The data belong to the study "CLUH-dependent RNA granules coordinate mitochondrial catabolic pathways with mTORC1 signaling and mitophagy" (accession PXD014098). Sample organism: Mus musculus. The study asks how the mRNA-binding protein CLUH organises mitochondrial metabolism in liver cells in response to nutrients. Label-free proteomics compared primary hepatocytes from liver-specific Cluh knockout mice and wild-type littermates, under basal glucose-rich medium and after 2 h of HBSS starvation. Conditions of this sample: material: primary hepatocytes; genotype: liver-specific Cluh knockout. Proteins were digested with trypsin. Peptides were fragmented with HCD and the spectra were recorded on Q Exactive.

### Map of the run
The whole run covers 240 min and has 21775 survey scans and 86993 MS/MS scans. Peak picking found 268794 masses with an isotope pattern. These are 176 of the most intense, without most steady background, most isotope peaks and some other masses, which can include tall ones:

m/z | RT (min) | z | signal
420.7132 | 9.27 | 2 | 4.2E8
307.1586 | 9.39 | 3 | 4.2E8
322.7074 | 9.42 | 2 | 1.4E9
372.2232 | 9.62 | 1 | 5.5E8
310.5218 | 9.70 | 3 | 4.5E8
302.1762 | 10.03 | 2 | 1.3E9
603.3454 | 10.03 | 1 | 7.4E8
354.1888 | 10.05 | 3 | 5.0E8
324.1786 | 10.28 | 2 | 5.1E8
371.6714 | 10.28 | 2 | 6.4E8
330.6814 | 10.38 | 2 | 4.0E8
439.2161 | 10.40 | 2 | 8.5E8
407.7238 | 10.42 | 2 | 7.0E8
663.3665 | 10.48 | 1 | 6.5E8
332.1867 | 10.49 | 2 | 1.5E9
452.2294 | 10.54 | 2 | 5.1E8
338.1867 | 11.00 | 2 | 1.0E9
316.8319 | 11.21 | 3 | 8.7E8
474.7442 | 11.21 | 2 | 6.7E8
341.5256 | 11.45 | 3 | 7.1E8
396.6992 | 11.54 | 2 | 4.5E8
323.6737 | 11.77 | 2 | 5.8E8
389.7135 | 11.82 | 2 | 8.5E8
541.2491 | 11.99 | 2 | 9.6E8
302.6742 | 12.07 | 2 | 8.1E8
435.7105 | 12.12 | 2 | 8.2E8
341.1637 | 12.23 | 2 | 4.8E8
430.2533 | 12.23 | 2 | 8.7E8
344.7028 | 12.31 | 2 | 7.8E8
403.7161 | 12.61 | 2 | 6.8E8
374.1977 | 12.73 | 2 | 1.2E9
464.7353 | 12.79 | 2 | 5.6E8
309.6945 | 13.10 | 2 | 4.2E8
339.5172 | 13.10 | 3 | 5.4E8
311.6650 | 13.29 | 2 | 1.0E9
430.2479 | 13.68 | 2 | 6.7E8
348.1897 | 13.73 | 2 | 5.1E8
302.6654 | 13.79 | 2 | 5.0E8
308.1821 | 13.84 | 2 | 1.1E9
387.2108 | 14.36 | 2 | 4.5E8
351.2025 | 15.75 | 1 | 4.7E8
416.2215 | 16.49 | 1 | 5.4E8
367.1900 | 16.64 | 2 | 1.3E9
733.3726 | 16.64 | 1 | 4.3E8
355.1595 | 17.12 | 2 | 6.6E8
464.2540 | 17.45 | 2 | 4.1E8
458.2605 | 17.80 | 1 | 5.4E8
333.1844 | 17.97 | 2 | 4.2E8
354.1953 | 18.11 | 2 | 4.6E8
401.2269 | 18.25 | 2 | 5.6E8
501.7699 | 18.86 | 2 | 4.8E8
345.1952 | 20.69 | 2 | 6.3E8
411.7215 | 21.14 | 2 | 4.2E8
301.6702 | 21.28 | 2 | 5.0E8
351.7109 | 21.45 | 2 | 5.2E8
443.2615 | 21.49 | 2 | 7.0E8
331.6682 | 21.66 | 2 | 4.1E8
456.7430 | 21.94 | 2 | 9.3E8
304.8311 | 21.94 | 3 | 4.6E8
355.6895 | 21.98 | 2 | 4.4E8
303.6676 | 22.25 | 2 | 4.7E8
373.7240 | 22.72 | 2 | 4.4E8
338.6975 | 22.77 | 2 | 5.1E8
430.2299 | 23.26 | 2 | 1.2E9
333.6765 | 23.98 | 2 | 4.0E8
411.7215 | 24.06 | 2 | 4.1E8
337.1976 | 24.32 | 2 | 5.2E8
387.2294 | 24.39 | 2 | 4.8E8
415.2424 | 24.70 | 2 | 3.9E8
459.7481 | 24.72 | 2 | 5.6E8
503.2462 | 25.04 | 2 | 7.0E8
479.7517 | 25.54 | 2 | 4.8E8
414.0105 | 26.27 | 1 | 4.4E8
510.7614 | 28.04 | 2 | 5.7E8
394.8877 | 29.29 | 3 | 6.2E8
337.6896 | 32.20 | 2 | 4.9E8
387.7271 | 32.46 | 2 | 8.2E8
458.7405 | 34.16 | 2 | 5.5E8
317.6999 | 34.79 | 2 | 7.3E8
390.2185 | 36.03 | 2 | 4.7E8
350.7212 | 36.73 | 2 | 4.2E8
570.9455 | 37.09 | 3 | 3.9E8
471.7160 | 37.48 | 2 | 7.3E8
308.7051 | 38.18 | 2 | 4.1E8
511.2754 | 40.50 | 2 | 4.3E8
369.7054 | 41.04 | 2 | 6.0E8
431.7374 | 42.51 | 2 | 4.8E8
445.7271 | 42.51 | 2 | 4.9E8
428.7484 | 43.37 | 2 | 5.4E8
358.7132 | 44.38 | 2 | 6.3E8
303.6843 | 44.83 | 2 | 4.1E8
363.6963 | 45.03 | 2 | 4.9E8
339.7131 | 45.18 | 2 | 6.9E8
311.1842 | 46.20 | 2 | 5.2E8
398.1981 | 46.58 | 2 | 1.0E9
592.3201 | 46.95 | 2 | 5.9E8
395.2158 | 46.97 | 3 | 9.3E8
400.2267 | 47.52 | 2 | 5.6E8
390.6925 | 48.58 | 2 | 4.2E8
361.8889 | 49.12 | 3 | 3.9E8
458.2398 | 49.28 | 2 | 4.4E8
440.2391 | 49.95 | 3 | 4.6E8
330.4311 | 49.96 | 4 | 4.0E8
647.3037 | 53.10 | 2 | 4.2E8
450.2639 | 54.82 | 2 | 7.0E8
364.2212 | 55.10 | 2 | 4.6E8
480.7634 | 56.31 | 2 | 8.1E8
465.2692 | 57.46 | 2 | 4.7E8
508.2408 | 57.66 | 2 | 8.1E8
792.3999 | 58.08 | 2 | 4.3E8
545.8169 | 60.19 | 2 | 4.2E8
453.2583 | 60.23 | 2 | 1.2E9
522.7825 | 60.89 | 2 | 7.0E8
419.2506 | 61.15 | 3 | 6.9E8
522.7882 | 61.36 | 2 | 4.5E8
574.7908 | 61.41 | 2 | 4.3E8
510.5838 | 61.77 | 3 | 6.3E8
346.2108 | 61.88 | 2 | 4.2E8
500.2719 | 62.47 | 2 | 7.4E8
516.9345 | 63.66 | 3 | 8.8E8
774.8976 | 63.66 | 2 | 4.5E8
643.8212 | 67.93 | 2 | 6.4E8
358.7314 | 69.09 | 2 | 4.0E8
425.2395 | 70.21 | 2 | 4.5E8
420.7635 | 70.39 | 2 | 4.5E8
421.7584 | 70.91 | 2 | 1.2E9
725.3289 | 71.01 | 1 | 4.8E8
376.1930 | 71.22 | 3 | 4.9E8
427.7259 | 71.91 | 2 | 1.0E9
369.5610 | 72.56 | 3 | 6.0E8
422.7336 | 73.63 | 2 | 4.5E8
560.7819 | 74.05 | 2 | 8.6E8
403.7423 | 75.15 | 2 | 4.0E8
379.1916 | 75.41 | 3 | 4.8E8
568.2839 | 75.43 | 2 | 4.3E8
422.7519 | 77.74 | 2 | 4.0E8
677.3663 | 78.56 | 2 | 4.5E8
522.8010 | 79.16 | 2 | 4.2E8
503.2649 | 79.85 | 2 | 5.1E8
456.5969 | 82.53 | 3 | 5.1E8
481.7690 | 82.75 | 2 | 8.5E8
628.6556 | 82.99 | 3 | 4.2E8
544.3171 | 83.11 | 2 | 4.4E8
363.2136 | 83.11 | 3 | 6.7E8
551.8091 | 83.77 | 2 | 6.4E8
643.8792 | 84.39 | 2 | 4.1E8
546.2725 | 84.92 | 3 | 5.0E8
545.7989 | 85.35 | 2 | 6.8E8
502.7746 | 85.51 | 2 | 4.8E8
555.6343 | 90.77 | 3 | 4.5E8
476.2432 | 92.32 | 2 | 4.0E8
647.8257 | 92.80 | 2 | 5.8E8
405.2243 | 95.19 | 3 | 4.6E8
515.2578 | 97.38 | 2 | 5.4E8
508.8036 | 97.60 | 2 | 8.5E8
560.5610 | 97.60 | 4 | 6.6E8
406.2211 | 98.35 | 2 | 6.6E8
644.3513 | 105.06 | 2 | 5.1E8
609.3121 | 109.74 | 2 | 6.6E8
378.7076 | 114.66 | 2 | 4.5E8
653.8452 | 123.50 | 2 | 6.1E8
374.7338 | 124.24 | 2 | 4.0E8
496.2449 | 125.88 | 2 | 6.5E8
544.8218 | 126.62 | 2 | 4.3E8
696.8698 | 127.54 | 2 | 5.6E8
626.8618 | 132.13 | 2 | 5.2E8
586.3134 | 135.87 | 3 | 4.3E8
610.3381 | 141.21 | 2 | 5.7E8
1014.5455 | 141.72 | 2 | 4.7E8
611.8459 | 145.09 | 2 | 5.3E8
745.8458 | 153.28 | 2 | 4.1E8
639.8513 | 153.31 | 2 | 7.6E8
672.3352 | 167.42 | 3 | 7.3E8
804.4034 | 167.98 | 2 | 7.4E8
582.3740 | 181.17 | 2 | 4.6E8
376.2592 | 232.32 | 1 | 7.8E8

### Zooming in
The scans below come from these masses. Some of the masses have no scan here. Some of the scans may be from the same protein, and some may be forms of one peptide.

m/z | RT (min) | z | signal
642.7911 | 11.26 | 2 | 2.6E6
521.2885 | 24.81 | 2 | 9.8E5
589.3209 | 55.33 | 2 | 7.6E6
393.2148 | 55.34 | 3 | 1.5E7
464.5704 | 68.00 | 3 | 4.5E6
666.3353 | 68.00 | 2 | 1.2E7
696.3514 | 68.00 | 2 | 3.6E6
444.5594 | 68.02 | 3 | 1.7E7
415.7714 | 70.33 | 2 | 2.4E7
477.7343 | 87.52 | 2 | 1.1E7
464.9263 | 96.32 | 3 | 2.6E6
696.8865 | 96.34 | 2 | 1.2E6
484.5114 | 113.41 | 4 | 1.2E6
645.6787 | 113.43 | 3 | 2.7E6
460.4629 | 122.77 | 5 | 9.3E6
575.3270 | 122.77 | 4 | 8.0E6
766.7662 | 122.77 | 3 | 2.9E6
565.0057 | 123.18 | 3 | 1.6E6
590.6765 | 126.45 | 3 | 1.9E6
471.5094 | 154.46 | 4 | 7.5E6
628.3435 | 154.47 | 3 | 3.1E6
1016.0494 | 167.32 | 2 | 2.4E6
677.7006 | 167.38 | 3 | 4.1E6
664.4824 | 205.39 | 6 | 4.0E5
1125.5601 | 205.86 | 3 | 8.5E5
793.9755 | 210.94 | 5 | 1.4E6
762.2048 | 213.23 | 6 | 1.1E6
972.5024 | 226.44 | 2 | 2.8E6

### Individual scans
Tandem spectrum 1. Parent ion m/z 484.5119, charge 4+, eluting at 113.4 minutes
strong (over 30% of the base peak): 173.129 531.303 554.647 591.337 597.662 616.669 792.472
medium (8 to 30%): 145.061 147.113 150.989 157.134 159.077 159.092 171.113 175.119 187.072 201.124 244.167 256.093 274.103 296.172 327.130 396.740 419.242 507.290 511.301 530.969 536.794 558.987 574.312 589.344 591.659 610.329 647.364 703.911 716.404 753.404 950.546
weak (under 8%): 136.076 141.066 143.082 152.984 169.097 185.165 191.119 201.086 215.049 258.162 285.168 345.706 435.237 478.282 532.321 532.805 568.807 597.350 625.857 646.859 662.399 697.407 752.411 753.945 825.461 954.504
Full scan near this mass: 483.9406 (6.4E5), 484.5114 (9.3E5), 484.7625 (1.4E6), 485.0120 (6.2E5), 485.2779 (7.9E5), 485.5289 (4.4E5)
Peak assignments:
y14^3	554.65
y16^3	616.67
y15^3	597.66
y4	591.34
y13^3 13C	531.30
y1	175.12
y13^3	530.97
b2	145.06
y12^3	507.29
int. GE	187.07
y4-17	574.31
b3-18	256.09
b3	274.10
y4^2	296.17
b4-18	327.13
y11-17^2	716.40
int. GE-28	159.08
y6^2	419.24
y9^2	589.34
y8^2	532.81
y10^2	646.86
immonium Y	136.08
int. EA	201.09
int. AA	143.08
y5^2	345.71
Suggested sequence: SGEAAARDIVQFVPYRR
Confidence: 99%
Source protein: Copine-1 (Cpne1, Q8C166)

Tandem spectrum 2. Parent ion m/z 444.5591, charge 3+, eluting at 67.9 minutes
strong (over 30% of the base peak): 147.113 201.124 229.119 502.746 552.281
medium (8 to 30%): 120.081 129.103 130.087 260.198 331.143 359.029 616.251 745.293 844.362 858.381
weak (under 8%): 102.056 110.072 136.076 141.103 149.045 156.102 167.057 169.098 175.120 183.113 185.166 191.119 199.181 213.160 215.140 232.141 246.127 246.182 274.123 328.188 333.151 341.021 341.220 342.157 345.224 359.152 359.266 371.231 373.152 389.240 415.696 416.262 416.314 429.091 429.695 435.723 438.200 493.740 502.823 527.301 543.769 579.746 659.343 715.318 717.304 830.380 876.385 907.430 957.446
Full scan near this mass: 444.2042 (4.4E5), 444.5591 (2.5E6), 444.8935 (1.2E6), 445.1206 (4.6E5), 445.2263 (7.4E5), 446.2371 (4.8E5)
Peak assignments:
y8^2	502.75
a2	201.12
b2	229.12
y9^2	552.28
y1	147.11
y1-18	129.10
y1-17	130.09
int. PSRC(+57.02)DE	745.29
y2	260.20
int. PSRC(+57.02)D	616.25
int. LV-28	185.17
y8-18^2	493.74
y3-18	371.23
int. LV	213.16
b3	328.19
immonium E	102.06
y3	389.24
y9-17^2	543.77
y7	907.43
Suggested sequence: DLVPSRC(+57.02)DELK
Confidence: 99%
Source protein: GDH/6PGL endoplasmic bifunctional protein (H6pd, Q8CFX1)

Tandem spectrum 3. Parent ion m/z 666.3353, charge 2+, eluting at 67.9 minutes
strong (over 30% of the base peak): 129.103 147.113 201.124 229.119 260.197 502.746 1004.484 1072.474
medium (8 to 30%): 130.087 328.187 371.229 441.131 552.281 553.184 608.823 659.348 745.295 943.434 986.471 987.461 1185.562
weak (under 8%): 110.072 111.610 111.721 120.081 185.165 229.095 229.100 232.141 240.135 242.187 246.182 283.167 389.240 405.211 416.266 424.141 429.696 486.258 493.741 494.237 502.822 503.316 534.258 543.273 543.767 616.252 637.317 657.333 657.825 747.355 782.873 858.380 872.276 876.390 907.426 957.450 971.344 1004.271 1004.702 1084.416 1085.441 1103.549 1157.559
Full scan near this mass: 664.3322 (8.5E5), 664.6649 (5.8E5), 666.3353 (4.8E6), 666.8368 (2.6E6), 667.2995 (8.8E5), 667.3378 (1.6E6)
Same neutral mass as scan 2, in a different charge state and at about the same time. Shared peaks include scan 2's b2, b3, y1, y2, y3, y7, y8^2 and y9^2.
Peak assignments:
b2	229.12
y8	1004.48
y8^2	502.75
a2	201.12
y1	147.11
b9	1072.47
y2	260.20
y1-18	129.10
y1-17	130.09
y9^2	552.28
y10^2	608.82
b10	1185.56
b8	943.43
b3	328.19
y8-18	986.47
y3-18	371.23
int. PSRC(+57.02)DE	745.30
y8-17	987.46
y3	389.24
precursor-17^2	657.83
precursor-18^2	657.33
y9	1103.55
y8-17^2	494.24
int. PSRC(+57.02)D	616.25
y9-18^2	543.27
a10	1157.56
y7	907.43
y9-17^2	543.77
y2-18	242.19
y8-18^2	493.74
y4-18	486.26
Suggested sequence: DLVPSRC(+57.02)DELK
Confidence: 99%
Source protein: GDH/6PGL endoplasmic bifunctional protein (H6pd, Q8CFX1)

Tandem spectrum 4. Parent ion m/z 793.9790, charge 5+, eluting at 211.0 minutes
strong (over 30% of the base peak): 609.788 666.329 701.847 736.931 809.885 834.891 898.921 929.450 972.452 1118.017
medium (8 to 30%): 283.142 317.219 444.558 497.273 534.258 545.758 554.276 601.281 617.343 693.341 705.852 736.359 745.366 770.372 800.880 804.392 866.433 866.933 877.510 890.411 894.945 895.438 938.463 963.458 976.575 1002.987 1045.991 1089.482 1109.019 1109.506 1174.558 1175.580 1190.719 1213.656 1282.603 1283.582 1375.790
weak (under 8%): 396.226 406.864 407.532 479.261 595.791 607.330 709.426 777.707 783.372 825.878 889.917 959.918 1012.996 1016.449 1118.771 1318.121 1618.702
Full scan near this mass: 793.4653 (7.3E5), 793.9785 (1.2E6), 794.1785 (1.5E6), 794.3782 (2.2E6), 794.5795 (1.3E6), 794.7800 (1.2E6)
Peak assignments:
b11^2	609.79
y18^2	1118.02
y15^2	972.45
b15^2	809.89
b12^2	666.33
b13^2	701.85
y14^2	898.92
b18-18^2	929.45
y13^2	834.89
b15-18^2	800.88
b14-18^2	736.36
y14-17^2	890.41
y19^2	1174.56
b10^2	545.76
y21^2	1282.60
y16^2	1045.99
y5	617.34
y12^2	770.37
y18-17^2	1109.51
b14^2	745.37
b16^2 13C	866.93
y18-18^2	1109.02
y11^2	705.85
b18^2	938.46
b17^2	894.95
b11-17^2	601.28
y3	317.22
b12^3	444.56
b19-18^2	1002.99
y15-18^2	963.46
b13-17^2	693.34
b7	804.39
b16^2	866.43
y14-18^2	889.92
y22^2	1318.12
y19^3	783.37
y13-18^2	825.88
b11^3	406.86
Suggested sequence: PFGHDHLSAQQLASELGSFFQEEEMYRVDHYLGK
Confidence: 99%
Source protein: GDH/6PGL endoplasmic bifunctional protein (H6pd, Q8CFX1)

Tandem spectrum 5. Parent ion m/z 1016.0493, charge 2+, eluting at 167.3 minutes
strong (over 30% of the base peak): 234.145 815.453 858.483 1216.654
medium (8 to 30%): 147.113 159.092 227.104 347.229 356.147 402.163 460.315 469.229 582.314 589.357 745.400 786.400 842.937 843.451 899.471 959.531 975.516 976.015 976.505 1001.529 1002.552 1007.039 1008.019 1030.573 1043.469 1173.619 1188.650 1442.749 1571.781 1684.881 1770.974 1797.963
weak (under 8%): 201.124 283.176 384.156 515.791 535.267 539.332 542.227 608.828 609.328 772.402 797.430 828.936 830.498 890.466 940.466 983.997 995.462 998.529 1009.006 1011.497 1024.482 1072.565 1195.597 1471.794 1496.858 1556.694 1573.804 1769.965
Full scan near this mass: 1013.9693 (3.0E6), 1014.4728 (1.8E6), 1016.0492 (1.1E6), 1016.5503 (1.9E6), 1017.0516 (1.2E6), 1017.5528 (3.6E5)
Peak assignments:
b10	1216.65
y7	815.45
y2	234.15
b7	858.48
int. PEE	356.15
b9	1030.57
b15	1797.96
b13^2	786.40
b14^2	842.94
int. PEEL	469.23
y10	1173.62
y3	347.23
b14	1684.88
y8	1001.53
precursor-18^2	1007.04
b13	1571.78
y4	460.32
a10	1188.65
y1	147.11
int. PEELI	582.31
b6	745.40
int. PE	227.10
immonium W	159.09
b8	959.53
b15^2	899.47
y5	589.36
b12	1442.75
b4	535.27
y9	1072.57
a15	1769.97
b9^2	515.79
int. WPEE	542.23
y13	1496.86
b10^2 13C	609.33
int. IS	201.12
y7-18	797.43
b15-18^2	890.47
b10^2	608.83
Suggested sequence: YRQSPLITAWPEELISK
Confidence: 99%
Source protein: GDH/6PGL endoplasmic bifunctional protein (H6pd, Q8CFX1)

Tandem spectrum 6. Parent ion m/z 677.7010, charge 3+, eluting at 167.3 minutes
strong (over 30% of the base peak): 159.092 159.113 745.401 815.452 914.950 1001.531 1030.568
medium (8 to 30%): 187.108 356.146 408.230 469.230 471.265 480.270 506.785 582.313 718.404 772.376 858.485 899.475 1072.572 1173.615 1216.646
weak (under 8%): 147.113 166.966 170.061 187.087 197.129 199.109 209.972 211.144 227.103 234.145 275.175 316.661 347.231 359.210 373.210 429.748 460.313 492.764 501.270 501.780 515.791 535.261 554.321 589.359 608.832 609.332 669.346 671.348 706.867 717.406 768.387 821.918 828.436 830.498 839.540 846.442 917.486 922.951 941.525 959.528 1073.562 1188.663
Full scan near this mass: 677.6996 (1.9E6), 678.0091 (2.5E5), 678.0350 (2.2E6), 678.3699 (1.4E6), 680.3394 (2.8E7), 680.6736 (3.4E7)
The same neutral mass as scan 5, at another charge and at about the same time. The peaks in common include that scan's y2, y3, y4, y5, y7, y8, y9 and y10.
Peak assignments:
y7	815.45
immonium W	159.09
b9	1030.57
b6	745.40
y8	1001.53
y7^2	408.23
int. PEEL	469.23
b7	858.49
y9	1072.57
int. PEE	356.15
b15^2	899.48
y10	1173.62
b8-18^2	471.27
int. PEELI	582.31
b10	1216.65
y6	718.40
b8^2	480.27
b9-18^2	506.79
b8	959.53
b5^2	316.66
y2	234.15
y5	589.36
y4	460.31
y1	147.11
int. PE	227.10
y8^2	501.27
a6	717.41
b4	535.26
int. PL	211.14
y3	347.23
b6^2	373.21
b8-18	941.53
y8-17^2	492.76
b7^2	429.75
int. PEELIS	669.35
b10^2 13C	609.33
b9^2	515.79
b10^2	608.83
int. PE-28	199.11
Suggested sequence: YRQSPLITAWPEELISK
Confidence: 99%
Source protein: GDH/6PGL endoplasmic bifunctional protein (H6pd, Q8CFX1)

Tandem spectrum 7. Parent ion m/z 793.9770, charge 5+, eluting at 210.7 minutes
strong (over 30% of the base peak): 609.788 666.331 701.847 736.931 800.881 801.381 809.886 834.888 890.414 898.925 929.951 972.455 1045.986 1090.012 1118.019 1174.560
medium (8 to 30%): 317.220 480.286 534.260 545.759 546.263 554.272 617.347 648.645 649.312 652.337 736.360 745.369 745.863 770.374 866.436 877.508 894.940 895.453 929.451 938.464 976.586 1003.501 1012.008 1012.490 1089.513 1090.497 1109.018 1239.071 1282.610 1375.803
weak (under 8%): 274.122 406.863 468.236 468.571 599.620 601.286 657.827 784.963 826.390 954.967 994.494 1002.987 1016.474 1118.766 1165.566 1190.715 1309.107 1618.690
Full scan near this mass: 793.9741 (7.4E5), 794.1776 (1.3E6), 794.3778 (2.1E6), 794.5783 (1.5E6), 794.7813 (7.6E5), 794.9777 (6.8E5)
The same precursor as scan 4 and at about the same time. The peaks in common include scan 4's y12^2, y13^2, y14^2, y15^2, y16^2, y18^2, y19^2 and y21^2.
Peak assignments:
b11^2	609.79
y18^2	1118.02
y15^2	972.46
b12^2	666.33
b15^2	809.89
b13^2	701.85
y14^2	898.93
y13^2	834.89
b15-17^2	801.38
y16^2	1045.99
b18-17^2	929.95
b15-18^2	800.88
y17^2 13C	1090.01
y14-17^2	890.41
y19^2	1174.56
b14-18^2	736.36
y5	617.35
b10	1090.50
y12^2	770.37
b10^2 13C	546.26
b18-18^2	929.45
b10^2	545.76
y17^2	1089.51
b14^2	745.37
y21^2	1282.61
b18^2	938.46
y15^3	648.65
y18-18^2	1109.02
b19^2	1012.01
b16^2	866.44
y4	480.29
b17^2	894.94
y3	317.22
y20^2	1239.07
b11-17^2	601.29
b11^3	406.86
y14^3	599.62
b13^3 13C	468.57
y20^3	826.39
b19-18^2	1002.99
y19-18^2	1165.57
b12-17^2	657.83
y22-18^2	1309.11
b13^3	468.24
Suggested sequence: PFGHDHLSAQQLASELGSFFQEEEMYRVDHYLGK
Confidence: 90%
Source protein: GDH/6PGL endoplasmic bifunctional protein (H6pd, Q8CFX1)

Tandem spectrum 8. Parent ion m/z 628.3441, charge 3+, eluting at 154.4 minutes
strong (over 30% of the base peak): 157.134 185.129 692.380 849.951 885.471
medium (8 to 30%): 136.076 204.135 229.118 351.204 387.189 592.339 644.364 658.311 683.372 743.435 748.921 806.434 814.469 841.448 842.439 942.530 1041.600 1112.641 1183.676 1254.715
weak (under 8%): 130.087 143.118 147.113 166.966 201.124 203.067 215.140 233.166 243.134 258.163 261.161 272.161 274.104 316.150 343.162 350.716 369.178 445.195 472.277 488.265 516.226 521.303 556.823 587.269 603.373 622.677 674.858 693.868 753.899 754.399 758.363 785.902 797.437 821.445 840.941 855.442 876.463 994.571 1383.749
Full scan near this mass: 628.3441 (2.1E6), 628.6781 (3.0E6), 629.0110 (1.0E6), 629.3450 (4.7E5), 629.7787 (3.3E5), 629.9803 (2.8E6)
Peak assignments:
y16^2	849.95
a2	157.13
y13^2	692.38
b2	185.13
y17^2	885.47
y14^2	748.92
y8	942.53
y15^2	806.43
b4	387.19
y11^2	592.34
y7	814.47
y9	1041.60
y10	1112.64
y5	644.36
y3	351.20
y11	1183.68
y13-18^2	683.37
y16-18^2 13C	841.45
y2	204.14
y12	1254.72
int. DI	229.12
y6	743.44
int. DI-28	201.12
b4-18	369.18
y16-18^2	840.94
int. SDI	316.15
y10^2	556.82
y17-18^2	876.46
y4	488.27
int. ASD	274.10
y1	147.11
int. IE	243.13
b3	272.16
int. SDIE	445.20
y13	1383.75
y9^2	521.30
int. SD	203.07
y1-17	130.09
int. EAAA	343.16
int. IE-28	215.14
y7-17	797.44
Suggested sequence: LASDIEAAAVQAVRHFGK
Confidence: 99%
Source protein: GDH/6PGL endoplasmic bifunctional protein (H6pd, Q8CFX1)

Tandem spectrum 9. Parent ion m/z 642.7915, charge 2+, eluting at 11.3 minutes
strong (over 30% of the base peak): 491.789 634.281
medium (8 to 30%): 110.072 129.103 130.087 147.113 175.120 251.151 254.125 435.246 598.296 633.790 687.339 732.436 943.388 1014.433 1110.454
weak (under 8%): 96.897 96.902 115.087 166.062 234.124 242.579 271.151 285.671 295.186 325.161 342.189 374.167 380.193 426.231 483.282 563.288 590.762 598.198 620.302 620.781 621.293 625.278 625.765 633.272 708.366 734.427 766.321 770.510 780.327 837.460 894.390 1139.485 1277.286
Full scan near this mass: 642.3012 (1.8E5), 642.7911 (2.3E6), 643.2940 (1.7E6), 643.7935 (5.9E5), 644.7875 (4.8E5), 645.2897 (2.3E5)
Peak assignments:
precursor-17^2	634.28
y1	175.12
y8	1014.43
b2-17	254.13
precursor-18^2	633.79
b9	1110.45
y7	943.39
b2	271.15
y6	780.33
b7	894.39
b3-17	325.16
b6	766.32
y5	620.30
y3-17	374.17
b3	342.19
Suggested sequence: NRAYC(+57.02)TQSER
Confidence: 99%
Source protein: GDH/6PGL endoplasmic bifunctional protein (H6pd, Q8CFX1)

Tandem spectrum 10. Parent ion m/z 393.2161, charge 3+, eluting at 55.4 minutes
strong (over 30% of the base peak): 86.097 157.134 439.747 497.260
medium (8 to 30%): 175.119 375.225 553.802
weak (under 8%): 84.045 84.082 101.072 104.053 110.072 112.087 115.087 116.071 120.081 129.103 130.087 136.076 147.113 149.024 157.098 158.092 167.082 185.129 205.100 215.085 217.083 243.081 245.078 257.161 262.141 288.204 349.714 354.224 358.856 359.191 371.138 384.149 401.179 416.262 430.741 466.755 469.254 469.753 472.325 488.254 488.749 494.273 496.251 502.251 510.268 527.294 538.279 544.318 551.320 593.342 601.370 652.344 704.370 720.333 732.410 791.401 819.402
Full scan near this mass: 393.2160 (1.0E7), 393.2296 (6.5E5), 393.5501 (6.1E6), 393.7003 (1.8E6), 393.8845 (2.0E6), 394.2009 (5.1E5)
Peak assignments:
y8^2	497.26
y7^2	439.75
a2	157.13
immonium L/I	86.10
y9^2	553.80
y1	175.12
y6^2	375.23
b2	185.13
y4	494.27
y5	593.34
y8-17^2	488.75
y7-18^2	430.74
int. VG	157.10
y1-17	158.09
immonium Y	136.08
immonium E-18	84.05
int. VG-28	129.10
int. DE-28	217.08
immonium R-17	112.09
y8-18^2	488.25
int. DER	401.18
y2-17	257.16
int. DE	245.08
y6-17	732.41
Suggested sequence: ALDERVGYVR
Confidence: 99%
Source protein: GDH/6PGL endoplasmic bifunctional protein (H6pd, Q8CFX1)

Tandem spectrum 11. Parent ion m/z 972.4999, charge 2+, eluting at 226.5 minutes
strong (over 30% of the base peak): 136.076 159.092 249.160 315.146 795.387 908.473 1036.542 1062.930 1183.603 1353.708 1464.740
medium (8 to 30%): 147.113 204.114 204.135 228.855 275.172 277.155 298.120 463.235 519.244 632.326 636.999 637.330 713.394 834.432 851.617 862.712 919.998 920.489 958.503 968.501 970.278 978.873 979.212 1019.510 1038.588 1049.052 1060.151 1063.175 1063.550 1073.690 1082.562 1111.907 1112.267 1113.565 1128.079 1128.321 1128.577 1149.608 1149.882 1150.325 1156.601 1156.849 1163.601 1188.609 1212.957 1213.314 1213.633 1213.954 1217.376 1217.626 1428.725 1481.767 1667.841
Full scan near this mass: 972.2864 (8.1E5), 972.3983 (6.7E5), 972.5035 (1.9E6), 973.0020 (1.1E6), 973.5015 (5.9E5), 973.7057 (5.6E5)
Peak assignments:
y12	1353.71
immonium W	159.09
y10	1183.60
y7	795.39
int. WQ	315.15
b7	908.47
a2	249.16
immonium Y	136.08
b8	1036.54
y13-17	1464.74
y1	147.11
y13	1481.77
b2	277.16
y6	632.33
b9	1149.61
y5	519.24
y14^2	834.43
y2	204.14
y3	275.17
y14	1667.84
b8-17	1019.51
b3	463.24
Suggested sequence: YLWQGLFQLYLDEAGK
Confidence: 99%
Source protein: GDH/6PGL endoplasmic bifunctional protein (H6pd, Q8CFX1)

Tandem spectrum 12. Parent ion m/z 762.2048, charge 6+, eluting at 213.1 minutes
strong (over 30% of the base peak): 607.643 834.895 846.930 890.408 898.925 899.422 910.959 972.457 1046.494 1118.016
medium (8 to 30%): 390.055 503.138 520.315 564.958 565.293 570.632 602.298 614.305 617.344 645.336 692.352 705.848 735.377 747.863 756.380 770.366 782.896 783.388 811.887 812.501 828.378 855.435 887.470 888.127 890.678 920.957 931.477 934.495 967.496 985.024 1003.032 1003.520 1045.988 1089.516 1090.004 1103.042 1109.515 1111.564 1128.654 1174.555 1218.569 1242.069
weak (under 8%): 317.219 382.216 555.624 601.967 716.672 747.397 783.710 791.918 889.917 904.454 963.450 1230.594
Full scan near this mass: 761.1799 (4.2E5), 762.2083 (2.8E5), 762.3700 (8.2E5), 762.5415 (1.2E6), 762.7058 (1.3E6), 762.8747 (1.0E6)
Relative to scan 4, the neutral mass is about 602.33 Da heavier. Recurring here: scan 4's y12^2, y13^2, y14^2, y15^2, y16^2, y18^2, y19^2 and y19^3. Moved by the same mass, divided by the ion's charge: scan 4's b10^2 to 846.93 (b15^2 here), b11^2 to 910.96 (b16^2 here), b11^3 to 607.64 (b16^3 here), b12^2 to 967.50 (b17^2 here), b12^3 to 645.34 (b17^3 here).
Peak assignments:
b16^2	910.96
y18^2	1118.02
y15^2	972.46
b15^2	846.93
y14^2 13C	899.42
y13^2	834.90
y14-17^2	890.41
y16^2 13C	1046.49
b16^3	607.64
y14^2	898.93
b8-17	887.47
y19^2	1174.56
y5	617.34
b18^2	1003.03
y16^2	1045.99
b17^2	967.50
y17^2	1089.52
y18-17^2	1109.52
b17^3	645.34
y19^3	783.39
y11^2	705.85
b14^2	782.90
b15^3 13C	565.29
y12^2	770.37
b15^3	564.96
y14-18^2	889.92
y3	317.22
y15-18^2	963.45
Suggested sequence: VVFEKPFGHDHLSAQQLASELGSFFQEEEMYRVDHYLGK
Confidence: 90%
Source protein: GDH/6PGL endoplasmic bifunctional protein (H6pd, Q8CFX1)

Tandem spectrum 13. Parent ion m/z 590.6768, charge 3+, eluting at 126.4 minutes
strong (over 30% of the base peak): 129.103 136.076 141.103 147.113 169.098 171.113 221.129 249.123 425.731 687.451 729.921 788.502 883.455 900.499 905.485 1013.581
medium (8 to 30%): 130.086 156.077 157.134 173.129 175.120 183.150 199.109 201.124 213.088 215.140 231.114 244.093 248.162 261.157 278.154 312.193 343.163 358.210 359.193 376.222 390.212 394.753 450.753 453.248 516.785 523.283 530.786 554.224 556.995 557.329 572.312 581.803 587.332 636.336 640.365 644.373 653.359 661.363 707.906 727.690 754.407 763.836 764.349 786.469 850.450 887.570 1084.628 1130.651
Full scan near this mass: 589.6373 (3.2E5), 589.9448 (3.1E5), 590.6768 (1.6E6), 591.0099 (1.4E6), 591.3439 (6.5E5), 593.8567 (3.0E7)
Peak assignments:
y7	788.50
y1-18	129.10
y13^2	729.92
y6	687.45
y1	147.11
a2	171.11
b8	883.46
b7	754.41
y1-17	130.09
y7^2	394.75
y14^2	786.47
b2	199.11
int. VTGT	359.19
int. VNE	343.16
y15^3 13C	557.33
y8	887.57
b6	640.37
b3	312.19
y15^3	557.00
b5-18	523.28
y10	1130.65
Suggested sequence: TPITQVNEVTGTLRIK
Confidence: 99%
Source protein: Large ribosomal subunit protein mL49 (Mrpl49, Q9CQ40)

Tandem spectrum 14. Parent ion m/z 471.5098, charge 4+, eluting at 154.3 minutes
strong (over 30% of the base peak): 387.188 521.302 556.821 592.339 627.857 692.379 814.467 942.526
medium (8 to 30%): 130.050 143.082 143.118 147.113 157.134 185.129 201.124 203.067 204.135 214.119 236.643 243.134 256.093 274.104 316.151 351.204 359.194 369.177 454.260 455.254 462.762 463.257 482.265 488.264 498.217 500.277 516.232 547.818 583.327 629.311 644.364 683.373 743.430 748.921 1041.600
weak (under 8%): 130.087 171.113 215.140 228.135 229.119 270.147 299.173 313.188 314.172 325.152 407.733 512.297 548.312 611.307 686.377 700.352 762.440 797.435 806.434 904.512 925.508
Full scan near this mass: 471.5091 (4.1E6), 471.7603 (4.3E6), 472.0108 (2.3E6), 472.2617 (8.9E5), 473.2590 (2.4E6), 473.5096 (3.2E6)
Same neutral mass as scan 8, at another charge and at about the same time. The peaks in common include scan 8's y8, y9, y9^2, y10^2, y11^2, y13^2, y14^2 and y15^2.
Peak assignments:
y10^2	556.82
y12^2	627.86
y11^2	592.34
y9^2	521.30
b4	387.19
y7	814.47
y8	942.53
y13^2	692.38
b2	185.13
a2	157.13
y13-18^2	683.37
y8-17^2	463.26
y3	351.20
b6	629.31
y2	204.14
b5	500.28
y6	743.43
int. AV-28	143.12
int. ASD	274.10
int. DI-28	201.12
y5	644.36
int. AAA	214.12
int. SDI	316.15
int. AA	143.08
a4	359.19
b4-18	369.18
y14^2	748.92
y9	1041.60
int. ASD-18	256.09
y1	147.11
int. IE	243.13
y4	488.26
int. SD	203.07
b5-18	482.27
b7	700.35
y10-17^2	548.31
y8-17	925.51
b6-18	611.31
int. AVQ	299.17
int. VQ	228.14
y7-17	797.44
int. DI	229.12
int. IE-28	215.14
int. AAAV	313.19
y15^2	806.43
y5-17^2	314.17
int. AV	171.11
y1-17	130.09
Suggested sequence: LASDIEAAAVQAVRHFGK
Confidence: 99%
Source protein: GDH/6PGL endoplasmic bifunctional protein (H6pd, Q8CFX1)

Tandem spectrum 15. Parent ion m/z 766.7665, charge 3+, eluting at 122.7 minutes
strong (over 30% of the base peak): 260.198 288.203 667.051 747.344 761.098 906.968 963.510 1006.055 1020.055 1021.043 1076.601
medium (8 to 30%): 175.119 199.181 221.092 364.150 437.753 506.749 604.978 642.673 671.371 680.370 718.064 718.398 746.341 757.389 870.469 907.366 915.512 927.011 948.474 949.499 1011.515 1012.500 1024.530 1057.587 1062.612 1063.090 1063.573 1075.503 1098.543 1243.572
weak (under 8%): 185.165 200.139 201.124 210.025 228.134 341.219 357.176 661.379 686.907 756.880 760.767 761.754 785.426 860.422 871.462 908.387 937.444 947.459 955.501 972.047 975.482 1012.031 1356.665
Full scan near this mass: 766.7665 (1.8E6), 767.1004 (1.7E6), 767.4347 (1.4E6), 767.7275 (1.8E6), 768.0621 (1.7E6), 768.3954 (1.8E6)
Peak assignments:
b18^2	1076.60
b17^2	1020.06
b16^2	963.51
y16^3	667.05
b15^2	906.97
precursor-17^3	761.10
y2	260.20
y17^2	1057.59
precursor-18^3	760.77
b4	357.18
y11^2	686.91
Suggested sequence: ALDGLWNRHHVERVEIILK
Confidence: 90%
Source protein: GDH/6PGL endoplasmic bifunctional protein (H6pd, Q8CFX1)

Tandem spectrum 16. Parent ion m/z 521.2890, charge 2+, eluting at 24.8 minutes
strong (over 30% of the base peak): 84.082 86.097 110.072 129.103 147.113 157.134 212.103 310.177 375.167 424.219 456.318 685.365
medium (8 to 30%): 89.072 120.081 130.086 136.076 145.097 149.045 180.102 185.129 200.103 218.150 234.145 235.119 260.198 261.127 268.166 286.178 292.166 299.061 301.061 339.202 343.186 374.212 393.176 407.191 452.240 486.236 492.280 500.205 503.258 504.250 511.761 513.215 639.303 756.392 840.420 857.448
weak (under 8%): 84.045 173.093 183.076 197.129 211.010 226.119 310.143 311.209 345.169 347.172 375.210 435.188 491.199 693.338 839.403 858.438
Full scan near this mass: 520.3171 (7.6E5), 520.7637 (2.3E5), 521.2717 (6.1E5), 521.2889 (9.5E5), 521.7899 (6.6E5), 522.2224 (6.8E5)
Peak assignments:
y1-18	129.10
y6	685.37
y1	147.11
a2	157.13
immonium L/I	86.10
immonium K-17	84.08
y6^2	343.19
b2	185.13
b3-18	268.17
y8-17	840.42
y8	857.45
b3	286.18
y1-17	130.09
b4-18	339.20
immonium Q-17	84.05
Suggested sequence: ALTAPQQGQK
Confidence: 60%
Source protein: GDH/6PGL endoplasmic bifunctional protein (H6pd, Q8CFX1), if the peptide is right

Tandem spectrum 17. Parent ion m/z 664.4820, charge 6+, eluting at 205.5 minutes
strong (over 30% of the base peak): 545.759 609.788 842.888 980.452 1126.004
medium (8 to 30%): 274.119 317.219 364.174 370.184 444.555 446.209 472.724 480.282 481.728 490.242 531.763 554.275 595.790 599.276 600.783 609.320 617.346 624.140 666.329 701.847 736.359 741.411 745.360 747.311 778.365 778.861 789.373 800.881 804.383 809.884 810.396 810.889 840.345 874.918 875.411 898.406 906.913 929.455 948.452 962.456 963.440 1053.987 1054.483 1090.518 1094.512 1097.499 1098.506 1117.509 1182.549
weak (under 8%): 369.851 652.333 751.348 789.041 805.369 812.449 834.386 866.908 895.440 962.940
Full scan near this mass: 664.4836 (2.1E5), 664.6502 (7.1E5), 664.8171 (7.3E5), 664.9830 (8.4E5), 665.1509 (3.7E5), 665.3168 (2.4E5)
Relative to scan 4, this peptide measures about 15.99 Da heavier. Recurring here: that scan's b11^2, b12^2, b12^3, b13^2, b14^2, b15^2, y3 and y5. Shifted by that mass, divided by the ion's charge: scan 4's y12^2 to 778.37, y13^2 to 842.89, y14^2 to 906.91, y15^2 to 980.45, y16^2 to 1053.99.
Peak assignments:
b11^2	609.79
b10^2	545.76
y15^2	980.45
y18^2	1126.00
y13^2	842.89
b12^2	666.33
y14^2	906.91
y14-17^2	898.41
y12^2 13C	778.86
b13^2	701.85
b14-18^2	736.36
y5	617.35
y12^2	778.37
b10^3	364.17
y13-64^2	810.89
y16^2 13C	1054.48
b9^2	481.73
b7	804.38
b15-18^2	800.88
b15^2	809.88
y15-64^2	948.45
b10	1090.52
y17^2	1097.50
y19^2	1182.55
y16^2	1053.99
b18-18^2	929.46
y3	317.22
b8^2	446.21
b11-18^2	600.78
b12^3	444.56
b14^2	745.36
y14-64^2	874.92
b9-18^2	472.72
y18-17^2	1117.51
y4	480.28
b9	962.46
Suggested sequence: PFGHDHLSAQQLASELGSFFQEEEM(+15.99)YRVDHYLGK
Confidence: 98%
Source protein: GDH/6PGL endoplasmic bifunctional protein (H6pd, Q8CFX1)

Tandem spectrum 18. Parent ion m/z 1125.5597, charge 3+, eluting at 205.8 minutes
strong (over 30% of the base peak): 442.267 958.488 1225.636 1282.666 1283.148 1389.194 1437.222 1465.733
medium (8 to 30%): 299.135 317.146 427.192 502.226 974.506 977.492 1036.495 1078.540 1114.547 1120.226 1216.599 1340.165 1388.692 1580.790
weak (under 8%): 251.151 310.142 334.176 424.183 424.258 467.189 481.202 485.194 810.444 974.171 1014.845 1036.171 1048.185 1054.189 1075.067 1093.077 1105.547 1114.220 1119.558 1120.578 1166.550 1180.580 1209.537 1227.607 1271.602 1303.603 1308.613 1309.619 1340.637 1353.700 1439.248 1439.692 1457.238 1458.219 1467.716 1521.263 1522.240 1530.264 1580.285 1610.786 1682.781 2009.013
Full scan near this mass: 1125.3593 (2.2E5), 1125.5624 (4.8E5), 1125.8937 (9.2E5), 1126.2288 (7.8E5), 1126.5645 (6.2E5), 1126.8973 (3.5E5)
Peak assignments:
y4	442.27
y25^2	1437.22
y26^2	1465.73
y21^2	1225.64
y22^2	1282.67
y24^2 13C	1389.19
b5	502.23
y28^2 13C	1580.79
y24^2	1388.69
b3-18	299.14
y23^2	1340.17
b3	317.15
b4-18	427.19
y18^2	1075.07
int. PPDN	424.18
y13^2	810.44
y27-17^2	1521.26
precursor-18^3	1119.56
y28^2	1580.29
int. PDNPG	481.20
int. PPD	310.14
y4-18	424.26
Suggested sequence: SQTQGPPDNPGFVESVDEYQFVERLLPPTK
Confidence: 90%
Source protein: Large ribosomal subunit protein mL49 (Mrpl49, Q9CQ40)

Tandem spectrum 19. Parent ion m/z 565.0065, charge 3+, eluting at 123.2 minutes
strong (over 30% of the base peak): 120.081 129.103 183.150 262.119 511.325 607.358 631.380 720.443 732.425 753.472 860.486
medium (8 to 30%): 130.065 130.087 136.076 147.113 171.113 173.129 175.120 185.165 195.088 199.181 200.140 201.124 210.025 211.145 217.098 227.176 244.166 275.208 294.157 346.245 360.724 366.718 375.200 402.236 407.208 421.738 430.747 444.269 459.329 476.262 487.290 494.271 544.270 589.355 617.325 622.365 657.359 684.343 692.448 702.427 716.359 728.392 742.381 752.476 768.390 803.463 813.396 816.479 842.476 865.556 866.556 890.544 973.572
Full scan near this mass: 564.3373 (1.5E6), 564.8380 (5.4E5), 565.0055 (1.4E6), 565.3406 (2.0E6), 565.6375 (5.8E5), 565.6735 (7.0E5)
Peak assignments:
y9	860.49
b6	607.36
b7	720.44
y1-18	129.10
y7	732.43
y6	631.38
b2	195.09
y1	147.11
y10	973.57
int. SI	201.12
b5	494.27
b5-18	476.26
int. SI-28	173.13
y1-17	130.09
y8	803.46
int. II-28	199.18
b3	294.16
y9^2	430.75
int. AK	200.14
b7-18	702.43
y10^2	487.29
y9-18	842.48
y7^2	366.72
y9-18^2	421.74
b7^2	360.72
y8^2	402.24
int. LG	171.11
int. II	227.18
b9	890.54
y2	275.21
a7	692.45
y4	459.33
y3	346.25
Suggested sequence: GHVSIILLGATGDLAKK
Confidence: 99%
Source protein: GDH/6PGL endoplasmic bifunctional protein (H6pd, Q8CFX1)

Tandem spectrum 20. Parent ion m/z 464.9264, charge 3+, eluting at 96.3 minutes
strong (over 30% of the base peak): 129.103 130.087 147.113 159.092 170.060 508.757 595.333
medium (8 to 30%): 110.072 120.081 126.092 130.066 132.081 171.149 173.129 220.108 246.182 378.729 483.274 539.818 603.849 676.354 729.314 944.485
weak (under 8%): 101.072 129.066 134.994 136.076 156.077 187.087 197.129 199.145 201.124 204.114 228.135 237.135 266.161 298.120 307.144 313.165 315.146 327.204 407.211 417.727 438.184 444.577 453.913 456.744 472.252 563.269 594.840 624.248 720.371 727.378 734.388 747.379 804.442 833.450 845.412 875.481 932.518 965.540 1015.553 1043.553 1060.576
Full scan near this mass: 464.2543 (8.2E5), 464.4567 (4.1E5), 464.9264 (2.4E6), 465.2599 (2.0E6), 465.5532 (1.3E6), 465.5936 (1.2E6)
Peak assignments:
immonium W	159.09
y10-17^2	595.33
y1	147.11
y1-18	129.10
y1-17	130.09
y9^2	539.82
y10^2	603.85
y3^2	173.13
y8^2	483.27
y2	246.18
immonium Y	136.08
y10-18^2	594.84
b2-17	298.12
immonium Q	101.07
b2	315.15
y8	965.54
Suggested sequence: WQLAYRTEVVK
Confidence: 99%
Source protein: Copine-1 (Cpne1, Q8C166)

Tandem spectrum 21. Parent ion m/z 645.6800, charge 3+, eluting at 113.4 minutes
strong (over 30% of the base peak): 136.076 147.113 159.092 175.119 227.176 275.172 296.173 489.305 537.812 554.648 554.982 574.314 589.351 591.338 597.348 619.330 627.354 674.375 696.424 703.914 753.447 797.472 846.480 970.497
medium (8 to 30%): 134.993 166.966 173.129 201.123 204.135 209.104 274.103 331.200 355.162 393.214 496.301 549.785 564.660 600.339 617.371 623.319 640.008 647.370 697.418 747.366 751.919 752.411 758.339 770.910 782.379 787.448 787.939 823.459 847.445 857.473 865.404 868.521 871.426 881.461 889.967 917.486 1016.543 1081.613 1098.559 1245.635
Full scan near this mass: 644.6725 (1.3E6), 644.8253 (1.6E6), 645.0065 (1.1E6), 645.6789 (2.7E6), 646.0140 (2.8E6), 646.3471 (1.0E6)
Same neutral mass as scan 1, at another charge and at about the same time. Recurring here: that scan's b3, y1, y4, y4^2, y9^2 and y14^3.
Peak assignments:
y4	591.34
y1	175.12
immonium Y	136.08
y14^3 13C	554.98
y4^2	296.17
b10	970.50
y9^2	589.35
y14^3	554.65
y4-17	574.31
precursor-17^3	640.01
b9	871.43
b8	758.34
b11^2	549.79
b11	1098.56
y13-17^2	787.45
y12-17^2	751.92
b12	1245.64
b12^2	623.32
b3	274.10
Suggested sequence: SGEAAARDIVQFVPYRR
Confidence: 99%
Source protein: Copine-1 (Cpne1, Q8C166)

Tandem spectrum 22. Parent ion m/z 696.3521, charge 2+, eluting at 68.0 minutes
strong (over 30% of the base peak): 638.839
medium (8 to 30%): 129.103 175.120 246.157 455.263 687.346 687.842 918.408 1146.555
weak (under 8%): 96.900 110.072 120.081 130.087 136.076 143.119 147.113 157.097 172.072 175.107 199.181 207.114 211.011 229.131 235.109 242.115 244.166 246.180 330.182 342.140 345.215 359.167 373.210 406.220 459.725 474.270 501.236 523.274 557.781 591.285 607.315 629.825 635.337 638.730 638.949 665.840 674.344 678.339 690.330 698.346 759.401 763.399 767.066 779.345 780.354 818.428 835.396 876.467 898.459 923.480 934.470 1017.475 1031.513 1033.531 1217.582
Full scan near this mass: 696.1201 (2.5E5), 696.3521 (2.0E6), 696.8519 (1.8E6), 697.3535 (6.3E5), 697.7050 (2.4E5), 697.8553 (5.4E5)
Peak assignments:
y11^2	638.84
y2	246.16
b10	1146.56
precursor-17^2	687.84
precursor-18^2	687.35
y1	175.12
y9	1033.53
y4	474.27
y7	835.40
y8	934.47
b3-17	342.14
b11	1217.58
b8^2	459.73
y11-18^2	629.83
y2-17	229.13
b3	359.17
Suggested sequence: DSRVVTMEVEAR
Confidence: 99%
Source protein: Copine-1 (Cpne1, Q8C166)

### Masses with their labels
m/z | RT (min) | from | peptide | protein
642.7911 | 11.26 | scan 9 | NRAYC(+57.02)TQSER | H6pd
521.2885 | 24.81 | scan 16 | ALTAPQQGQK (uncertain) | H6pd, if the peptide is right
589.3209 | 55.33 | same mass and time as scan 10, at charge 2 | ALDERVGYVR | H6pd
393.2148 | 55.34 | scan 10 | ALDERVGYVR | H6pd
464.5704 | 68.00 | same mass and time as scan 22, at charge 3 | DSRVVTMEVEAR | Cpne1
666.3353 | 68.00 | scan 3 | DLVPSRC(+57.02)DELK | H6pd
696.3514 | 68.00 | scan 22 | DSRVVTMEVEAR | Cpne1
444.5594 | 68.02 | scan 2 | DLVPSRC(+57.02)DELK | H6pd
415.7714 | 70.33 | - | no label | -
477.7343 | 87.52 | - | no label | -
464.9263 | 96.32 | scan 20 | WQLAYRTEVVK | Cpne1
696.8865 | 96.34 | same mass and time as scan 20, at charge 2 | WQLAYRTEVVK | Cpne1
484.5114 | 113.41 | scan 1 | SGEAAARDIVQFVPYRR | Cpne1
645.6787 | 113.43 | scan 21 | SGEAAARDIVQFVPYRR | Cpne1
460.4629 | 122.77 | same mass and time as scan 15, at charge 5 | ALDGLWNRHHVERVEIILK | H6pd
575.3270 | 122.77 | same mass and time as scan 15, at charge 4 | ALDGLWNRHHVERVEIILK | H6pd
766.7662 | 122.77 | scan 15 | ALDGLWNRHHVERVEIILK | H6pd
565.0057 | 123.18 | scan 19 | GHVSIILLGATGDLAKK | H6pd
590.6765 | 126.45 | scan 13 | TPITQVNEVTGTLRIK | Mrpl49
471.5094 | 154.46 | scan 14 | LASDIEAAAVQAVRHFGK | H6pd
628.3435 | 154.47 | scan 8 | LASDIEAAAVQAVRHFGK | H6pd
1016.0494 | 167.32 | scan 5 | YRQSPLITAWPEELISK | H6pd
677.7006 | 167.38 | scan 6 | YRQSPLITAWPEELISK | H6pd
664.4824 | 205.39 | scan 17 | PFGHDHLSAQQLASELGSFFQEEEM(+15.99)YRVDHYLGK | H6pd
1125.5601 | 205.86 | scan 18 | SQTQGPPDNPGFVESVDEYQFVERLLPPTK | Mrpl49
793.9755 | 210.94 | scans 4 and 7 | PFGHDHLSAQQLASELGSFFQEEEMYRVDHYLGK | H6pd
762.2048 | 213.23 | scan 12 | VVFEKPFGHDHLSAQQLASELGSFFQEEEMYRVDHYLGK | H6pd
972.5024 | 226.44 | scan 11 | YLWQGLFQLYLDEAGK | H6pd

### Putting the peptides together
- Scans 1, 20, 21 and 22: 3 peptides of Copine-1 (Cpne1, Q8C166). These scans cover residues 135-146, 171-181 and 471-487 of its 536 residues.
- Scans 2, 3, 4, 5, 6, 7, 8, 9, 10, 11, 12, 14, 15, 17 and 19: 10 peptides of GDH/6PGL endoplasmic bifunctional protein (H6pd, Q8CFX1). These scans cover residues 21-53, 86-96, 167-205, 221-239, 358-367, 372-381 and 548-582 of its 789 residues. Scan 16 may belong here too.
- Scans 13 and 18: 2 peptides of Large ribosomal subunit protein mL49 (Mrpl49, Q9CQ40). These scans cover residues 27-56 and 135-150 of its 166 residues.